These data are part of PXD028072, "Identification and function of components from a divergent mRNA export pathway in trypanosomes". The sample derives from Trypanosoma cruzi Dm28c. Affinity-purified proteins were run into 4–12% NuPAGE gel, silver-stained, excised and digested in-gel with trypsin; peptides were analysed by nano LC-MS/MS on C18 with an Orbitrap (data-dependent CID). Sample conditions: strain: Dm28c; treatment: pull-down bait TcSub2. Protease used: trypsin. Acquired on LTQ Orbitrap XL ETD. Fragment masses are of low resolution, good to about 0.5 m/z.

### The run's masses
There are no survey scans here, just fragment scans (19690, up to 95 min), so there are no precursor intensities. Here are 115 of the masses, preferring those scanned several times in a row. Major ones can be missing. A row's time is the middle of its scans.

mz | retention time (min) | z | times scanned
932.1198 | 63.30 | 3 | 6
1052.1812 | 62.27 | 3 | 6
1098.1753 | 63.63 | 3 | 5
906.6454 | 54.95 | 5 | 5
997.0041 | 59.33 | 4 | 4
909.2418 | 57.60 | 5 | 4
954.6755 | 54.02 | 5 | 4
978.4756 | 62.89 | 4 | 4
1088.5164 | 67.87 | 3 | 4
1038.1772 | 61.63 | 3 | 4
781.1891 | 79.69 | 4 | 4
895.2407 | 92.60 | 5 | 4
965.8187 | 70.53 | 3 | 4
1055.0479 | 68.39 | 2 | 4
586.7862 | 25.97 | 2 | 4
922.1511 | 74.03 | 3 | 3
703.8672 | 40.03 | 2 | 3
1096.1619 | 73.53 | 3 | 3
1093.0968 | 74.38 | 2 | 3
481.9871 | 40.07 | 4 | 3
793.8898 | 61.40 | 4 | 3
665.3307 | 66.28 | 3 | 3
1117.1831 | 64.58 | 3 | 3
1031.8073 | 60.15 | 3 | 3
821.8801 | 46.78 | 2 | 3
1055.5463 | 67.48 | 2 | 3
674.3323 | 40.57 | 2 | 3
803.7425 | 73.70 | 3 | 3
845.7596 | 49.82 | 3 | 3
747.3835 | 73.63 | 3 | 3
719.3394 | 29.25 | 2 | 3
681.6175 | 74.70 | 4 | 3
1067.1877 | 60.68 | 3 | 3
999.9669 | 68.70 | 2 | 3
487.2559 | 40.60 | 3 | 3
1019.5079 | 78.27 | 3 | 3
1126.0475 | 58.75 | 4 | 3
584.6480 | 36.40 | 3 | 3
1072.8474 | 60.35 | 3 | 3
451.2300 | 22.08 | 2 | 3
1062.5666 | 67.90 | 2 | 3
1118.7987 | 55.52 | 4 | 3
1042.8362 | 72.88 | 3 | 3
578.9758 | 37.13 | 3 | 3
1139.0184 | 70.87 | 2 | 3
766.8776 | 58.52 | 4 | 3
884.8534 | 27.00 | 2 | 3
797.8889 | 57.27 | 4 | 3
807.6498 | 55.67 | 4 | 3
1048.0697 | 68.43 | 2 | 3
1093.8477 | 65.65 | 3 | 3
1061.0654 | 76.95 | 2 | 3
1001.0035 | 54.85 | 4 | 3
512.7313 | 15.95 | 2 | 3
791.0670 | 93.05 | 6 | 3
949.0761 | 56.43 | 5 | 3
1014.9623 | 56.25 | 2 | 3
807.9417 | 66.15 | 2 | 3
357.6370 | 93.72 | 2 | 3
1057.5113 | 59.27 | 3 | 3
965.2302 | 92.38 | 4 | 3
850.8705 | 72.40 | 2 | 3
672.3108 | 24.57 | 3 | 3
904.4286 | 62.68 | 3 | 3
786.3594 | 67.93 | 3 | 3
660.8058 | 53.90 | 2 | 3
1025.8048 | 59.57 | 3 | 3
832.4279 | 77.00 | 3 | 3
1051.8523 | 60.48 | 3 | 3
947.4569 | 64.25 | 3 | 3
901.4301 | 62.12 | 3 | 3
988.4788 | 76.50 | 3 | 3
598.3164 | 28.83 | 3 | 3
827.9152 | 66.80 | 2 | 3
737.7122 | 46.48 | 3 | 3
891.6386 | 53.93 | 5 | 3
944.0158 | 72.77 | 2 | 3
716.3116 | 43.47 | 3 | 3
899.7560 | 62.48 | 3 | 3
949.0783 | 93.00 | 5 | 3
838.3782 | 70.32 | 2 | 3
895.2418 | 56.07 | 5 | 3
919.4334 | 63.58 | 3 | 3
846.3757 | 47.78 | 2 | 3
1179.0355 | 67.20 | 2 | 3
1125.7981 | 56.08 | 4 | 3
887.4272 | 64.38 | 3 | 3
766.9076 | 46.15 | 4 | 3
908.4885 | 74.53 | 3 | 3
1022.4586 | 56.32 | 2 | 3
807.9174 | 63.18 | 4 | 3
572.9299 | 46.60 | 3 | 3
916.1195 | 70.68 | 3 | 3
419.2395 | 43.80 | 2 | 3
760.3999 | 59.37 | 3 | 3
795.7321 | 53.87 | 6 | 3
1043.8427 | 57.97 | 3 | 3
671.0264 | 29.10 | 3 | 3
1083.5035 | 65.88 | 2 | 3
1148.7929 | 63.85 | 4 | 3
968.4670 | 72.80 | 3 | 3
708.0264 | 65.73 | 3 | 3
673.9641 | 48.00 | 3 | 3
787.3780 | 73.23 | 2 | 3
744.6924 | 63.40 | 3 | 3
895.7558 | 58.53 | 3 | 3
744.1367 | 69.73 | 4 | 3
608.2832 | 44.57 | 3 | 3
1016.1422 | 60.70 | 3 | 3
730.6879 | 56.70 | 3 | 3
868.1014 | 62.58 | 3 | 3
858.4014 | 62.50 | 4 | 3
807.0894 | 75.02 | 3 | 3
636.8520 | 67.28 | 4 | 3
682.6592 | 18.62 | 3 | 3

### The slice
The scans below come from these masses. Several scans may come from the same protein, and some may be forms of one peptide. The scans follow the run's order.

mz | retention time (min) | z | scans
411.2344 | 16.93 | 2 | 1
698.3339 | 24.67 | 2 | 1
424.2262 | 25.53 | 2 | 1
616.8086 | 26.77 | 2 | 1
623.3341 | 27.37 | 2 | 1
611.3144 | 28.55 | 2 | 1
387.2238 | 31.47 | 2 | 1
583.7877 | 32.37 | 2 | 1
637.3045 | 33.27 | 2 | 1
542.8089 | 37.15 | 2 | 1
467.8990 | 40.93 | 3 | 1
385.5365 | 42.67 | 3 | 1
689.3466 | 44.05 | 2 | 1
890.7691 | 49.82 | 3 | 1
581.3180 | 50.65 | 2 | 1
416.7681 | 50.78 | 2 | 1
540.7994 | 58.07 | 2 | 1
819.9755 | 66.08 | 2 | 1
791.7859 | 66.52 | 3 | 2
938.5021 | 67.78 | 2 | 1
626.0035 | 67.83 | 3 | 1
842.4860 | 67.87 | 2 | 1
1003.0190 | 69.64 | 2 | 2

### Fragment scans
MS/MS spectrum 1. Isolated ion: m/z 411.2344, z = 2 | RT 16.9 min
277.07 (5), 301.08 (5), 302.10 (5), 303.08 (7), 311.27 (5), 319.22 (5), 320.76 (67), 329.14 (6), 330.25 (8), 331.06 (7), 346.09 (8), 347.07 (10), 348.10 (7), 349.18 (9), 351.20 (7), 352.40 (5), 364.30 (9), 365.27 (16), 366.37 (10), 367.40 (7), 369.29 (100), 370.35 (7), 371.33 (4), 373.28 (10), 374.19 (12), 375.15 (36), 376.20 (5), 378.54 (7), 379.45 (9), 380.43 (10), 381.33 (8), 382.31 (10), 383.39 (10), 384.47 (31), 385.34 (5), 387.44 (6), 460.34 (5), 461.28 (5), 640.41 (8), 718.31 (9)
Proposed peptide: no peptide assigned

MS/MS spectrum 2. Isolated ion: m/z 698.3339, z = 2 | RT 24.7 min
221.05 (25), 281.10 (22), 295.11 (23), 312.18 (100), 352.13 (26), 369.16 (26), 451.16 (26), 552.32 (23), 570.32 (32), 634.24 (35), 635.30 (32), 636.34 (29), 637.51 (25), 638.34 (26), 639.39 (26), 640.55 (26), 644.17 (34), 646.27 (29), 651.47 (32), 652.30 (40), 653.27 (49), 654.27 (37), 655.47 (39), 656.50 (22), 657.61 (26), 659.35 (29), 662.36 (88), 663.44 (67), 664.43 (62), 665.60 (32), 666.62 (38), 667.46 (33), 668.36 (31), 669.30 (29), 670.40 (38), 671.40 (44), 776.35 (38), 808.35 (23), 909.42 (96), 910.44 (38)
Proposed peptide: EGNSVTQPGVDHR
Estimated probability: 0.90
Other contenders: none
Source protein: SAC3/GANP/THP3 conserved domain-containing protein (TCDM_01650, V5B8T1)
Labelled peaks:
312.18	y2
808.35	y7
909.42	y8
295.11	y2-NH3
910.44	y8+i

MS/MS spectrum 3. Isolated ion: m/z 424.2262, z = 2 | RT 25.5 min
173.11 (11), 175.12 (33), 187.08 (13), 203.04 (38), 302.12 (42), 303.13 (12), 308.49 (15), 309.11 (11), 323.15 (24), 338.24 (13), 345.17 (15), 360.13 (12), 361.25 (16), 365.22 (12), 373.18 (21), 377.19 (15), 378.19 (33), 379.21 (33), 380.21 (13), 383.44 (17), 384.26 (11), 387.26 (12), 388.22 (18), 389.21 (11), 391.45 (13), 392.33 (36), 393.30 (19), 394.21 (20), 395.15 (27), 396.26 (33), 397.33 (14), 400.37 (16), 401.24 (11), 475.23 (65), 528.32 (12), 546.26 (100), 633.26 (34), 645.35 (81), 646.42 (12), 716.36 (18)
Proposed peptide: MAVAATQR
Estimated probability: 0.99
Other contenders: none
Source protein: T-complex protein 1 subunit gamma (TCDM_05217, V5BNS0)
Labelled peaks:
175.12	y1
303.13	y2
475.23	y4
546.26	y5
645.35	y6
323.15	y6²⁺
716.36	y7
203.04	b2
302.12	b3
373.18	b4
345.17	a4
646.42	y6+i

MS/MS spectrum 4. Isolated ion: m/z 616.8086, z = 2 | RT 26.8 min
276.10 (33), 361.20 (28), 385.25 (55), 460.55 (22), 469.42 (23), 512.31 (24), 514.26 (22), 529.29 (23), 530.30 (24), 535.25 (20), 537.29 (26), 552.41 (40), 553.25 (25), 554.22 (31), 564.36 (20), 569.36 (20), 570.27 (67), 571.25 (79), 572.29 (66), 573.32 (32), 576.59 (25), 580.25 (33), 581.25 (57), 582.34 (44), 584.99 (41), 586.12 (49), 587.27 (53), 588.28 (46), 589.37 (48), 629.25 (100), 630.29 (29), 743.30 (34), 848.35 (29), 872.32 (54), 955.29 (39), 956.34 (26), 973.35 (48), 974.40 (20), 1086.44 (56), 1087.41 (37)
Proposed peptide: RIDEDNETLK
Estimated probability: 0.98
Other contenders: none
Source protein: Putative multiprotein-bridging factor 1 (C3747_18g42, A0A2V2VYG3)
Labelled peaks:
361.20	y3
848.35	y7
385.25	b3
514.26	b4
629.25	b5
743.30	b6
872.32	b7
973.35	b8
1086.44	b9
630.29	b5+i
974.40	b8+i
1087.41	b9+i

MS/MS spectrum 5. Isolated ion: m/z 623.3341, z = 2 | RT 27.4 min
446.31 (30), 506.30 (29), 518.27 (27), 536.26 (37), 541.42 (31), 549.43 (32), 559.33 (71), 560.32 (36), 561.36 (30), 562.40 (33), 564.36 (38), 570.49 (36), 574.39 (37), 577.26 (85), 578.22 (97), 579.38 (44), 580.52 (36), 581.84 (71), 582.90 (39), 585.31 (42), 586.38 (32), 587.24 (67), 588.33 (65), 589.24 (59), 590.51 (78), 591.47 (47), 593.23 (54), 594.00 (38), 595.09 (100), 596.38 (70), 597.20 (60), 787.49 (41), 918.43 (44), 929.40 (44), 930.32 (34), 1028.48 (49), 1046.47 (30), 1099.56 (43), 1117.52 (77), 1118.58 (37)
Proposed peptide: KAQMNNIEVAK
Estimated probability: 0.99
Other contenders: none
Source protein: T-complex protein 1 subunit gamma (TCDM_05217, V5BNS0)
Labelled peaks:
446.31	y4
559.33	y5
787.49	y7
918.43	y8
1046.47	y9
1117.52	y10
929.40	b8
1028.48	b9
1099.56	b10
930.32	b8+i
1118.58	y10+i

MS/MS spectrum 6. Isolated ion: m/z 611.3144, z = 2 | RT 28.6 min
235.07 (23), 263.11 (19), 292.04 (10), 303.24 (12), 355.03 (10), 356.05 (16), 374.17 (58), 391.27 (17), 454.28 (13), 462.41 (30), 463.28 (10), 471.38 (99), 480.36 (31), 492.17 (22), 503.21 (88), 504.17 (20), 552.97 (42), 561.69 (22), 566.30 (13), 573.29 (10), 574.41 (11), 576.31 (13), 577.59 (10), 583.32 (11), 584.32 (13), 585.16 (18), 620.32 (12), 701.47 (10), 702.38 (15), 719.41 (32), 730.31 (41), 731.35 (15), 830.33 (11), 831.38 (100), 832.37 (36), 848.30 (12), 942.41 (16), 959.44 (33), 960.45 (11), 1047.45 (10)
Proposed peptide: VYQTQVEAQR
Estimated probability: 0.99
Other contenders: none
Source protein: SAC3/GANP/THP3 conserved domain-containing protein (TCDM_01650, V5B8T1)
Labelled peaks:
303.24	y2
374.17	y3
503.21	y4
730.31	y6
831.38	y7
959.44	y8
480.36	y8²⁺
561.69	y9²⁺
263.11	b2
391.27	b3
492.17	b4
620.32	b5
719.41	b6
848.30	b7
1047.45	b9
584.32	y5-H2O
942.41	y8-NH3
471.38	y8-H2O²⁺
702.38	b6-NH3
830.33	b7-H2O
235.07	a2
504.17	y4+i
731.35	y6+i
832.37	y7+i
960.45	y8+i

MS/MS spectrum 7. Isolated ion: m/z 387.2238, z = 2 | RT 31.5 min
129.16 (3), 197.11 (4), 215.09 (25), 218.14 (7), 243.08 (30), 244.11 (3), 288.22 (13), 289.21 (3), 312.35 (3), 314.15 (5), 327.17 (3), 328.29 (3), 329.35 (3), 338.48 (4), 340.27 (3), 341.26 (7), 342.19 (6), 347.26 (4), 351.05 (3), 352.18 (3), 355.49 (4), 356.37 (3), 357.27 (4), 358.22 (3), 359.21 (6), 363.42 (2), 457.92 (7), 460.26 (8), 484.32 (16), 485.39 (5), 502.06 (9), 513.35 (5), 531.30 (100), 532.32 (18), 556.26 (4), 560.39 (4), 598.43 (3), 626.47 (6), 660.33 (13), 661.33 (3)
Proposed peptide: LEALEAK
Estimated probability: 0.90
Other contenders: none
Source protein: U2 small nuclear ribonucleoprotein 40K (TCDM_00444, V5BWU6)
Labelled peaks:
218.14	y2
347.26	y3
460.26	y4
531.30	y5
660.33	y6
243.08	b2
314.15	b3
556.26	b5
129.16	y1-H2O
513.35	y5-H2O
215.09	a2
532.32	y5+i
661.33	y6+i

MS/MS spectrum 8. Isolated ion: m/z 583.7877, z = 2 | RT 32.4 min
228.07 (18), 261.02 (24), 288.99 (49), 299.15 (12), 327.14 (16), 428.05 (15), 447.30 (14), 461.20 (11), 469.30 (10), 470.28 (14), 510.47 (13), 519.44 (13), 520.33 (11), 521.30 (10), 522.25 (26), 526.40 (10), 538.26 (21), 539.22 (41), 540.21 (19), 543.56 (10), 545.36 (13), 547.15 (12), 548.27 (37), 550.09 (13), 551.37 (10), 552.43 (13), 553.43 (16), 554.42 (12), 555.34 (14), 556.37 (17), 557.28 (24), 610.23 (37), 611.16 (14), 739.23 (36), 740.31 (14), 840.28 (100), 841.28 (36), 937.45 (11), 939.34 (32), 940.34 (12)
Proposed peptide: AGVVTEYENGK
Estimated probability: 0.99
Other contenders: none
Source protein: Putative multiprotein-bridging factor 1 (C3747_18g42, A0A2V2VYG3)
Labelled peaks:
447.30	y4
610.23	y5
739.23	y6
840.28	y7
939.34	y8
470.28	y8²⁺
548.27	y10²⁺
228.07	b3
327.14	b4
428.05	b5
557.28	b6
299.15	a4
539.22	b6-H2O or y10-H2O²⁺
611.16	y5+i
740.31	y6+i
841.28	y7+i
940.34	y8+i

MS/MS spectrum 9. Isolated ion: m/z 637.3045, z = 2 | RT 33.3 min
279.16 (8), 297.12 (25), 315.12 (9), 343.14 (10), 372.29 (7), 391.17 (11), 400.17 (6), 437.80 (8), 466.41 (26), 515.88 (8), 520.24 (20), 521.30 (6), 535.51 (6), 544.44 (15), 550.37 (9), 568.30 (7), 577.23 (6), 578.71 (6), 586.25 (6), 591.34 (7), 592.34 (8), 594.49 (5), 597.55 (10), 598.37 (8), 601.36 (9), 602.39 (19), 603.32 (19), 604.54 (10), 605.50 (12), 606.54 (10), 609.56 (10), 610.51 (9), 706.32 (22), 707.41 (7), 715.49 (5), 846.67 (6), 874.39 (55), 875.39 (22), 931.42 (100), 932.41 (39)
Proposed peptide: ADGVGPASVESER
Estimated probability: 0.99
Other contenders: none
Source protein: SAC3/GANP/THP3 conserved domain-containing protein (TCDM_01650, V5B8T1)
Labelled peaks:
391.17	y3
520.24	y4
706.32	y6
874.39	y8
437.80	y8²⁺
931.42	y9
466.41	y9²⁺
515.88	y10²⁺
544.44	y11²⁺
343.14	b4
400.17	b5
568.30	b7
601.36	y5-H2O
315.12	a4
372.29	a5
521.30	y4+i
707.41	y6+i
875.39	y8+i
932.41	y9+i

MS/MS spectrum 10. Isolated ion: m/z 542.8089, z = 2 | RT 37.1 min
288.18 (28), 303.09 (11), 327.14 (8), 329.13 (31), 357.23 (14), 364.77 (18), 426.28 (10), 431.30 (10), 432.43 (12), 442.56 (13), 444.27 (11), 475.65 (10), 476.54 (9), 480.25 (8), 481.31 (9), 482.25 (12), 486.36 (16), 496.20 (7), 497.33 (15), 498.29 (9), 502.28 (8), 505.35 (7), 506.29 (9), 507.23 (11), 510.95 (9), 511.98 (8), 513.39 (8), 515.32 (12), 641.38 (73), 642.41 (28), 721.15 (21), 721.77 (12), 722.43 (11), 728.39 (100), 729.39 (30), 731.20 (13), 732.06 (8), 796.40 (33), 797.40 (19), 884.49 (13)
Proposed peptide: LSGVSPLQQR
Estimated probability: 0.99
Other contenders: none
Source protein: Malic enzyme (TCDM_00813, V5DSI1)
Labelled peaks:
303.09	y2
431.30	y3
641.38	y5
728.39	y6
364.77	y6²⁺
884.49	y8
486.36	y9²⁺
357.23	b4
444.27	b5
426.28	b5-H2O
329.13	a4
642.41	y5+i
729.39	y6+i

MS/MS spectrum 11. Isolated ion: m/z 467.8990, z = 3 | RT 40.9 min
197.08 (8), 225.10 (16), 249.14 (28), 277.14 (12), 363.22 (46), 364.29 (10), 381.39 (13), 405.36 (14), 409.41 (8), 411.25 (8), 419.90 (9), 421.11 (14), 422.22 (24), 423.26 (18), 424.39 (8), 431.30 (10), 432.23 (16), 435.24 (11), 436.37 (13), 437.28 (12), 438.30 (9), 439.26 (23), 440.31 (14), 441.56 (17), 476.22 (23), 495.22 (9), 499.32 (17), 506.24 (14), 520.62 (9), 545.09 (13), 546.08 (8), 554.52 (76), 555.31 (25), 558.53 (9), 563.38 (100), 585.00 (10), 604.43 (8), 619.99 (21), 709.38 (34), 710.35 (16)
Proposed peptide: YLQDKDYLGMR
Estimated probability: 0.99
Other contenders: none
Source protein: Malic enzyme (TCDM_00813, V5DSI1)
Labelled peaks:
363.22	y3
476.22	y4
499.32	y8²⁺
563.38	y9²⁺
619.99	y10²⁺
277.14	b2
405.36	b3
554.52	y9-H2O²⁺
249.14	a2
364.29	y3+i

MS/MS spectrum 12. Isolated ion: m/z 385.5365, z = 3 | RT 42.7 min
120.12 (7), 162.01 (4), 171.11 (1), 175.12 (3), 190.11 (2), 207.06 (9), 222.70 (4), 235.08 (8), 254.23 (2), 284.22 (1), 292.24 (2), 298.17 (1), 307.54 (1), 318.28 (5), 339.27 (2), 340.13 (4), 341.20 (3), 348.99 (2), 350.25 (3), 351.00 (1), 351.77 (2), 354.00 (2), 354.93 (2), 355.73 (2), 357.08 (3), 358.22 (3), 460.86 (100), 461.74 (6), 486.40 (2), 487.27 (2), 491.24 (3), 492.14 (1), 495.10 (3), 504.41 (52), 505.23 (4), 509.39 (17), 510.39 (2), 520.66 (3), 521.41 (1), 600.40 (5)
Proposed peptide: FSFAEEIRR
Estimated probability: 0.75
Other contenders: none
Source protein: SAC3/GANP/THP3 conserved domain-containing protein (TCDM_01650, V5B8T1), if the peptide is right
Labelled peaks:
175.12	y1
222.70	y3²⁺
351.77	y5²⁺
460.86	y7²⁺
504.41	y8²⁺
235.08	b2
207.06	a2

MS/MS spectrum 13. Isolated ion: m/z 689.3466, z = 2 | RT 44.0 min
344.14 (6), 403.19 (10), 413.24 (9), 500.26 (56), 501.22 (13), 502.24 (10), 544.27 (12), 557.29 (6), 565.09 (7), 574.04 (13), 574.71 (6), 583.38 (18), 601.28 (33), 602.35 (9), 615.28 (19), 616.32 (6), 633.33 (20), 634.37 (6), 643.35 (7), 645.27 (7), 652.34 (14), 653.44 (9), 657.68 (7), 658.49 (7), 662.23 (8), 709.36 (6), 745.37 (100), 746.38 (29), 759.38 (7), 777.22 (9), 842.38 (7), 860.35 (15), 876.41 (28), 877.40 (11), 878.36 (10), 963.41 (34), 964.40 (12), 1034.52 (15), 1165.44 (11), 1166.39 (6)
Proposed peptide: LVMASMGSTPVER
Estimated probability: 0.99
Other contenders: none
Source protein: SAC3/GANP/THP3 conserved domain-containing protein (TCDM_01650, V5B8T1)
Labelled peaks:
403.19	y3
500.26	y4
601.28	y5
745.37	y7
876.41	y8
963.41	y9
1034.52	y10
1165.44	y11
344.14	b3
502.24	b5
633.33	b6
777.22	b8
615.28	b6-H2O
759.38	b8-H2O
860.35	b9-H2O
662.23	a7
583.38	y11²⁺ or y5-H2O
501.22	y4+i
602.35	y5+i
616.32	b6-H2O+i
634.37	b6+i
746.38	y7+i
877.40	y8+i
964.40	y9+i
1166.39	y11+i

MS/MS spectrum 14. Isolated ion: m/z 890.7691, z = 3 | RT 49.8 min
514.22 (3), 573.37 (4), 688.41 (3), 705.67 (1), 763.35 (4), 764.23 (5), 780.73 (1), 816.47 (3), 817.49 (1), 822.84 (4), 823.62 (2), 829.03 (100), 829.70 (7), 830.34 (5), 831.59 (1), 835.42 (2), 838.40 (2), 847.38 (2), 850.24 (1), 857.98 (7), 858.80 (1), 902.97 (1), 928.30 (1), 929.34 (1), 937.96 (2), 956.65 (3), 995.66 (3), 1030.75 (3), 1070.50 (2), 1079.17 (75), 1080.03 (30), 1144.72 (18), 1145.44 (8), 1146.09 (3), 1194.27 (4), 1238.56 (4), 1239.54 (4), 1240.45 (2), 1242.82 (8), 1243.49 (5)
Proposed peptide: VSPVMPANAEDREPTFLQDGNVAGR
Estimated probability: 0.99
Other contenders: none
Source protein: SAC3/GANP/THP3 conserved domain-containing protein (TCDM_01650, V5B8T1)
Labelled peaks:
573.37	y6
688.41	y7
816.47	y8
937.96	y17²⁺
1030.75	y19²⁺
1079.17	y20²⁺
1144.72	y21²⁺
1194.27	y22²⁺
1242.82	y23²⁺
829.03	y23³⁺
857.98	y24³⁺
514.22	b5
817.49	y8+i

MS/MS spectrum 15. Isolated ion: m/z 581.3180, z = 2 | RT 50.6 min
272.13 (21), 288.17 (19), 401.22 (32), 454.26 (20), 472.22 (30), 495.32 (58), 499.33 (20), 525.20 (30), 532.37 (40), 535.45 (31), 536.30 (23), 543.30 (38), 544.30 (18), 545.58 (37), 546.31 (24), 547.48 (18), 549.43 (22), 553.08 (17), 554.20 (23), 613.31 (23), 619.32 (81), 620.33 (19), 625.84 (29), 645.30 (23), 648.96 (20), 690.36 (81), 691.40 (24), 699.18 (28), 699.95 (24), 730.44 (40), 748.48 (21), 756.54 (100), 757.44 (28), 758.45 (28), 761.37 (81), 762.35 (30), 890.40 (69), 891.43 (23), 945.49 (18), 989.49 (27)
Proposed peptide: TAVEAASMILR
Estimated probability: 0.99
Other contenders: none
Source protein: T-complex protein 1 subunit gamma (TCDM_05217, V5BNS0)
Labelled peaks:
288.17	y2
532.37	y4
619.32	y5
690.36	y6
761.37	y7
890.40	y8
989.49	y9
495.32	y9²⁺
272.13	b3
472.22	b5
543.30	b6
454.26	b5-H2O
525.20	b6-H2O
401.22	y3 or b4
620.33	y5+i
691.40	y6+i
762.35	y7+i
891.43	y8+i

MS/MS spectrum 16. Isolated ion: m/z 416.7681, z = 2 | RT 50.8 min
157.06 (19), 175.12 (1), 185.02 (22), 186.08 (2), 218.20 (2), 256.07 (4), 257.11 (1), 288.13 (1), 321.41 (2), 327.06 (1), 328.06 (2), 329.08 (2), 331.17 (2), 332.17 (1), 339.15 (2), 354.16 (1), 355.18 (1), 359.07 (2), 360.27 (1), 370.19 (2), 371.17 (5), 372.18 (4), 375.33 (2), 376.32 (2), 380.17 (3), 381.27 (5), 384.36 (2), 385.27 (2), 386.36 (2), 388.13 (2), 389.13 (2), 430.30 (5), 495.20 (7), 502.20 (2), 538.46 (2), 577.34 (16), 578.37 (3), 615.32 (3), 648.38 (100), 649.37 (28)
Proposed peptide: ALAFVLAK
Estimated probability: 0.95
Other contenders: none
Source protein: SAC3/GANP/THP3 conserved domain-containing protein (TCDM_01650, V5B8T1)
Labelled peaks:
218.20	y2
430.30	y4
577.34	y5
648.38	y6
381.27	y7²⁺
185.02	b2
256.07	b3
615.32	b6
157.06	a2
578.37	y5+i
649.37	y6+i

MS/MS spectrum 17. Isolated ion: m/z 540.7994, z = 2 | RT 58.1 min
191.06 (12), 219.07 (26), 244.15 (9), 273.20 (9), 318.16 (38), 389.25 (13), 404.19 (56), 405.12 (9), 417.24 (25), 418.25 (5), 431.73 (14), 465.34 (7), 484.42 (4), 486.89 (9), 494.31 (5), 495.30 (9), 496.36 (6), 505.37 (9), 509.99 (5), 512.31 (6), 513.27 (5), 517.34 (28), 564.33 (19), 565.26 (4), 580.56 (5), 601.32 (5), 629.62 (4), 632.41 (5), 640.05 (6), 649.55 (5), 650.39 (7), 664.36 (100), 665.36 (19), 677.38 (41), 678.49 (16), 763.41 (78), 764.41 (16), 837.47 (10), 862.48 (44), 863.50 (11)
Proposed peptide: AFVVFLC[+57.0215]PK
Estimated probability: 0.99
Other contenders: none
Source protein: U2 small nuclear ribonucleoprotein 40K (TCDM_00444, V5BWU6)
Labelled peaks:
244.15	y2
404.19	y3
517.34	y4
664.36	y5
763.41	y6
862.48	y7
431.73	y7²⁺
505.37	y8²⁺
219.07	b2
318.16	b3
417.24	b4
564.33	b5
677.38	b6
837.47	b7
191.06	a2
389.25	a4
405.12	y3+i
418.25	b4+i
565.26	b5+i
665.36	y5+i
678.49	b6+i
764.41	y6+i
863.50	y7+i

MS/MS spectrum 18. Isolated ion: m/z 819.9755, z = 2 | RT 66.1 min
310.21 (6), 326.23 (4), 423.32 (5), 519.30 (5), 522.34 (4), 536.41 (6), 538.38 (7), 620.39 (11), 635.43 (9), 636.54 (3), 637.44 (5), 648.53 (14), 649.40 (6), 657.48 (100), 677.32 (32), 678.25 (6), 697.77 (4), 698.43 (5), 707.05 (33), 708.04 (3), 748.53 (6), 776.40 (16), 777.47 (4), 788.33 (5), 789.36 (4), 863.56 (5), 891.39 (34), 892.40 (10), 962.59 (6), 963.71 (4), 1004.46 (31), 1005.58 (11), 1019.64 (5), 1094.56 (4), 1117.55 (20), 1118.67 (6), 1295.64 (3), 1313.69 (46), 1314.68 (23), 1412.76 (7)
Proposed peptide: LIVPVILDVGTNTER
Estimated probability: 0.99
Other contenders: none
Source protein: Malic enzyme (TCDM_00813, V5DSI1)
Labelled peaks:
519.30	y4
620.39	y5
677.32	y6
776.40	y7
891.39	y8
1004.46	y9
1117.55	y10
1313.69	y12
657.48	y12²⁺
1412.76	y13
707.05	y13²⁺
326.23	b3
423.32	b4
522.34	b5
635.43	b6
748.53	b7
863.56	b8
962.59	b9
1019.64	b10
1295.64	y12-H2O
648.53	y12-H2O²⁺
636.54	b6+i
678.25	y6+i
777.47	y7+i
892.40	y8+i
963.71	b9+i
1005.58	y9+i
1118.67	y10+i
1314.68	y12+i

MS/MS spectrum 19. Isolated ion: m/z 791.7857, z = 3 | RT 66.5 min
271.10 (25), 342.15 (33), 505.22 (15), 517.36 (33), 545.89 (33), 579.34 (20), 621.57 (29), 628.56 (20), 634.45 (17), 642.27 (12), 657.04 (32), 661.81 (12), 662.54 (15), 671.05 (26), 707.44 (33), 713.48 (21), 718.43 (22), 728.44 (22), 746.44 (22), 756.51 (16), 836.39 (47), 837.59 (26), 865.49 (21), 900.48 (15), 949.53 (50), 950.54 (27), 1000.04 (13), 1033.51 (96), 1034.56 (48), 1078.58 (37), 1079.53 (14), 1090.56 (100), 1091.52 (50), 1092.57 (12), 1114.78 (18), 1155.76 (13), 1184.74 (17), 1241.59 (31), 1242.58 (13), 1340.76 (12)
Proposed peptide: FVKPTTLLGLGGVGPAFTEEIVK
Estimated probability: 0.90
Other contenders: none
Source protein: Malic enzyme (TCDM_00813, V5DSI1)
Labelled peaks:
718.43	y6
865.49	y7
1033.51	y9
517.36	y9²⁺
1090.56	y10
545.89	y10²⁺
1000.04	y20²⁺
900.48	b8
1184.74	b12
642.27	b13²⁺
1340.76	b14
671.05	b14²⁺
728.44	y15-H2O²⁺
661.81	b14-H2O²⁺
746.44	b16-NH3²⁺ or b16-H2O²⁺
1034.56	y9+i
1091.52	y10+i

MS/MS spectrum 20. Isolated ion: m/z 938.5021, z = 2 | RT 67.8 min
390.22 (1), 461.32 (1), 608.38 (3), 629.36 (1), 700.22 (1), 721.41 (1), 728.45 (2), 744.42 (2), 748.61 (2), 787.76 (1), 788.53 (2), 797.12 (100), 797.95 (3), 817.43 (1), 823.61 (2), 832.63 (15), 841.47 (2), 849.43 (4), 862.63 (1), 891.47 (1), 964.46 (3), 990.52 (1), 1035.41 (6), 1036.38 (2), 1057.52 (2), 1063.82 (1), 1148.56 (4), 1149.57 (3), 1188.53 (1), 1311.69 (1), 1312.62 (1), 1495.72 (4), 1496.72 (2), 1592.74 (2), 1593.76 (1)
Proposed peptide: LVAPPSYIADQLFASAGR
Estimated probability: 0.99
Other contenders: none
Source protein: 3-ketoacyl-CoA reductase (TCDM_06071, V5BCN8)
Labelled peaks:
390.22	y4
608.38	y6
721.41	y7
849.43	y8
964.46	y9
1035.41	y10
1148.56	y11
1495.72	y14
748.61	y14²⁺
797.12	y15²⁺
832.63	y16²⁺
841.47	b8
1036.38	y10+i
1149.57	y11+i
1496.72	y14+i

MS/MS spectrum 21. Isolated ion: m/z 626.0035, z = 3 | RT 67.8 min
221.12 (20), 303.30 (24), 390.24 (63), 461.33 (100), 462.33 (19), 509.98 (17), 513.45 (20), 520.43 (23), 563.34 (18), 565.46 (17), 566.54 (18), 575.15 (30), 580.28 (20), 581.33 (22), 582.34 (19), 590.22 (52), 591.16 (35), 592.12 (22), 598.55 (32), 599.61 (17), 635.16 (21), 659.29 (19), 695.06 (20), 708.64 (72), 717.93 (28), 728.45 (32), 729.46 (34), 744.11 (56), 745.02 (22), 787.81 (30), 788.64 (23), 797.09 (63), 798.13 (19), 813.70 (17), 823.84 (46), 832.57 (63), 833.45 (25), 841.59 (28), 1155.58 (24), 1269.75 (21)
Same neutral mass as scan 20, at another charge and at about the same time. Recurring here: that scan's b8, y4, y15²⁺ and y16²⁺.
Proposed peptide: LVAPPSYIADQLFASAGR
Estimated probability: 0.99
Other contenders: none
Source protein: 3-ketoacyl-CoA reductase (TCDM_06071, V5BCN8)
Labelled peaks:
303.30	y3
390.24	y4
461.33	y5
575.15	y11²⁺
797.09	y15²⁺
832.57	y16²⁺
565.46	b6
728.45	b7
841.59	b8
1155.58	b11
635.16	b12²⁺
708.64	b13²⁺
744.11	b14²⁺
462.33	y5+i

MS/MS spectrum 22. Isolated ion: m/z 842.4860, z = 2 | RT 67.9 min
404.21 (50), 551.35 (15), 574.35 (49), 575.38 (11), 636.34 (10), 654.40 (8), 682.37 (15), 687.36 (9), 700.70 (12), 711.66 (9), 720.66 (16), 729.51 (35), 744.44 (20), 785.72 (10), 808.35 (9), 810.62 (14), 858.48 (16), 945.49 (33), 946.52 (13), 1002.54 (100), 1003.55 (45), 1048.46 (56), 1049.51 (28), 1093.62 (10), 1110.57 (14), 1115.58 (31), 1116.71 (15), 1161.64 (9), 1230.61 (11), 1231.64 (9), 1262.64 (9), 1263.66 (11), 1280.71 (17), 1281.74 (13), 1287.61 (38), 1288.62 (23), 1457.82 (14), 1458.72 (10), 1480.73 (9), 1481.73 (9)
Proposed peptide: ILGLGDLGSNGIGISIGK
Estimated probability: 0.99
Other contenders: none
Source protein: Malic enzyme (TCDM_00813, V5DSI1)
Labelled peaks:
404.21	y4
574.35	y6
687.36	y7
744.44	y8
858.48	y9
945.49	y10
1002.54	y11
1115.58	y12
1230.61	y13
1287.61	y14
1457.82	y16
729.51	y16²⁺
682.37	b7
1110.57	b12
1280.71	b14
1480.73	b16
551.35	b6-H2O
808.35	b9-H2O
1093.62	b12-NH3
1262.64	b14-H2O
1263.66	b14-NH3
654.40	a7
575.38	y6+i
946.52	y10+i
1003.55	y11+i
1116.71	y12+i
1231.64	y13+i
1281.74	b14+i
1288.62	y14+i
1458.72	y16+i
1481.73	b16+i

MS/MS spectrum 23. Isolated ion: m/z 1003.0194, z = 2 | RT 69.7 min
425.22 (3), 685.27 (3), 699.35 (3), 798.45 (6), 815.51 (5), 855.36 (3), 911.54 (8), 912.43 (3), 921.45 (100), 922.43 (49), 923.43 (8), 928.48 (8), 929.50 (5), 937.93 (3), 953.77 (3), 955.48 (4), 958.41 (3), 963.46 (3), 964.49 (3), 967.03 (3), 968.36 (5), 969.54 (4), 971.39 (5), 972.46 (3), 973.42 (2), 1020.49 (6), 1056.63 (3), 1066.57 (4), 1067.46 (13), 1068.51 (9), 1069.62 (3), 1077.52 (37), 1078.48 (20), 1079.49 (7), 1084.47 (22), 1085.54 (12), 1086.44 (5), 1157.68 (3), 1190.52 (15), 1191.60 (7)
Proposed peptide: VLEDMNLLGVPFNDVTTK
Estimated probability: 0.90
Other contenders: none
Source protein: Succinate dehydrogenase subunit (TCDM_09797, V5B947)
Labelled peaks:
921.45	y8
1020.49	y9
1077.52	y10
1190.52	y11
815.51	b7
928.48	b8
1084.47	b10
685.27	b6-NH3
798.45	b7-NH3
911.54	b8-NH3
968.36	b9-NH3
1066.57	b10-H2O
1067.46	b10-NH3
1056.63	a10
912.43	b8-NH3+i
922.43	y8+i
929.50	b8+i
969.54	b9-NH3+i
1068.51	b10-NH3+i
1078.48	y10+i
1085.54	b10+i
1191.60	y11+i

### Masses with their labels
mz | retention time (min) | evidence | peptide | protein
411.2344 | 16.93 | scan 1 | unknown | -
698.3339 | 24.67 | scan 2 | EGNSVTQPGVDHR | SAC3/GANP/THP3 conserved domain-containing protein (V5B8T1)
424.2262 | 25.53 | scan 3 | MAVAATQR | T-complex protein 1 subunit gamma (V5BNS0)
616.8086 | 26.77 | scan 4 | RIDEDNETLK | Putative multiprotein-bridging factor 1 (A0A2V2VYG3)
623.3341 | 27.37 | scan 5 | KAQMNNIEVAK | T-complex protein 1 subunit gamma (V5BNS0)
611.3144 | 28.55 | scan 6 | VYQTQVEAQR | SAC3/GANP/THP3 conserved domain-containing protein (V5B8T1)
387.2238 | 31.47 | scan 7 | LEALEAK | U2 small nuclear ribonucleoprotein 40K (V5BWU6)
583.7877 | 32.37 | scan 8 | AGVVTEYENGK | Putative multiprotein-bridging factor 1 (A0A2V2VYG3)
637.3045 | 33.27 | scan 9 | ADGVGPASVESER | SAC3/GANP/THP3 conserved domain-containing protein (V5B8T1)
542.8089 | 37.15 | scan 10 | LSGVSPLQQR | Malic enzyme (V5DSI1)
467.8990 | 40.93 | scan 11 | YLQDKDYLGMR | Malic enzyme (V5DSI1)
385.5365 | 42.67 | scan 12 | FSFAEEIRR (uncertain) | SAC3/GANP/THP3 conserved domain-containing protein (V5B8T1), if the peptide is right
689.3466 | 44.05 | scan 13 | LVMASMGSTPVER | SAC3/GANP/THP3 conserved domain-containing protein (V5B8T1)
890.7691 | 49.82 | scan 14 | VSPVMPANAEDREPTFLQDGNVAGR | SAC3/GANP/THP3 conserved domain-containing protein (V5B8T1)
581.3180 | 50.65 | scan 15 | TAVEAASMILR | T-complex protein 1 subunit gamma (V5BNS0)
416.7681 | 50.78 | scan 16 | ALAFVLAK | SAC3/GANP/THP3 conserved domain-containing protein (V5B8T1)
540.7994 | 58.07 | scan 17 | AFVVFLC[+57.0215]PK | U2 small nuclear ribonucleoprotein 40K (V5BWU6)
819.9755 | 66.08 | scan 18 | LIVPVILDVGTNTER | Malic enzyme (V5DSI1)
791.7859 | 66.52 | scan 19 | FVKPTTLLGLGGVGPAFTEEIVK | Malic enzyme (V5DSI1)
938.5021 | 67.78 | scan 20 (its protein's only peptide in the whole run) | LVAPPSYIADQLFASAGR | 3-ketoacyl-CoA reductase (V5BCN8) (rests on one peptide)
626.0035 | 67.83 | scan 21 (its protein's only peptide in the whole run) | LVAPPSYIADQLFASAGR | 3-ketoacyl-CoA reductase (V5BCN8) (rests on one peptide)
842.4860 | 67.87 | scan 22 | ILGLGDLGSNGIGISIGK | Malic enzyme (V5DSI1)
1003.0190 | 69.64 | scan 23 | VLEDMNLLGVPFNDVTTK | Succinate dehydrogenase subunit (V5B947)

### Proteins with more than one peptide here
- Scans 2, 6, 9, 13, 14 and 16: 6 peptides of SAC3/GANP/THP3 conserved domain-containing protein (TCDM_01650, V5B8T1). These scans cover residues 72-109, 164-173, 232-244, 298-305 and 495-507 of its 610 residues. Scan 12 may belong here too.
- Scans 3, 5 and 15: 3 peptides of T-complex protein 1 subunit gamma (TCDM_05217, V5BNS0). These scans cover residues 22-32, 176-183 and 510-520 of its 555 residues.
- Scans 4 and 8: 2 peptides of Putative multiprotein-bridging factor 1 (C3747_18g42, A0A2V2VYG3). These scans cover residues 70-79 and 113-123 of its 166 residues.
- Scans 7 and 17: 2 peptides of U2 small nuclear ribonucleoprotein 40K (TCDM_00444, V5BWU6). These scans cover residues 162-170 and 294-300 of its 341 residues.
- Scans 10, 11, 18, 19 and 22: 5 peptides of Malic enzyme (TCDM_00813, V5DSI1). These scans cover residues 154-171, 185-210, 284-293 and 375-397 of its 565 residues.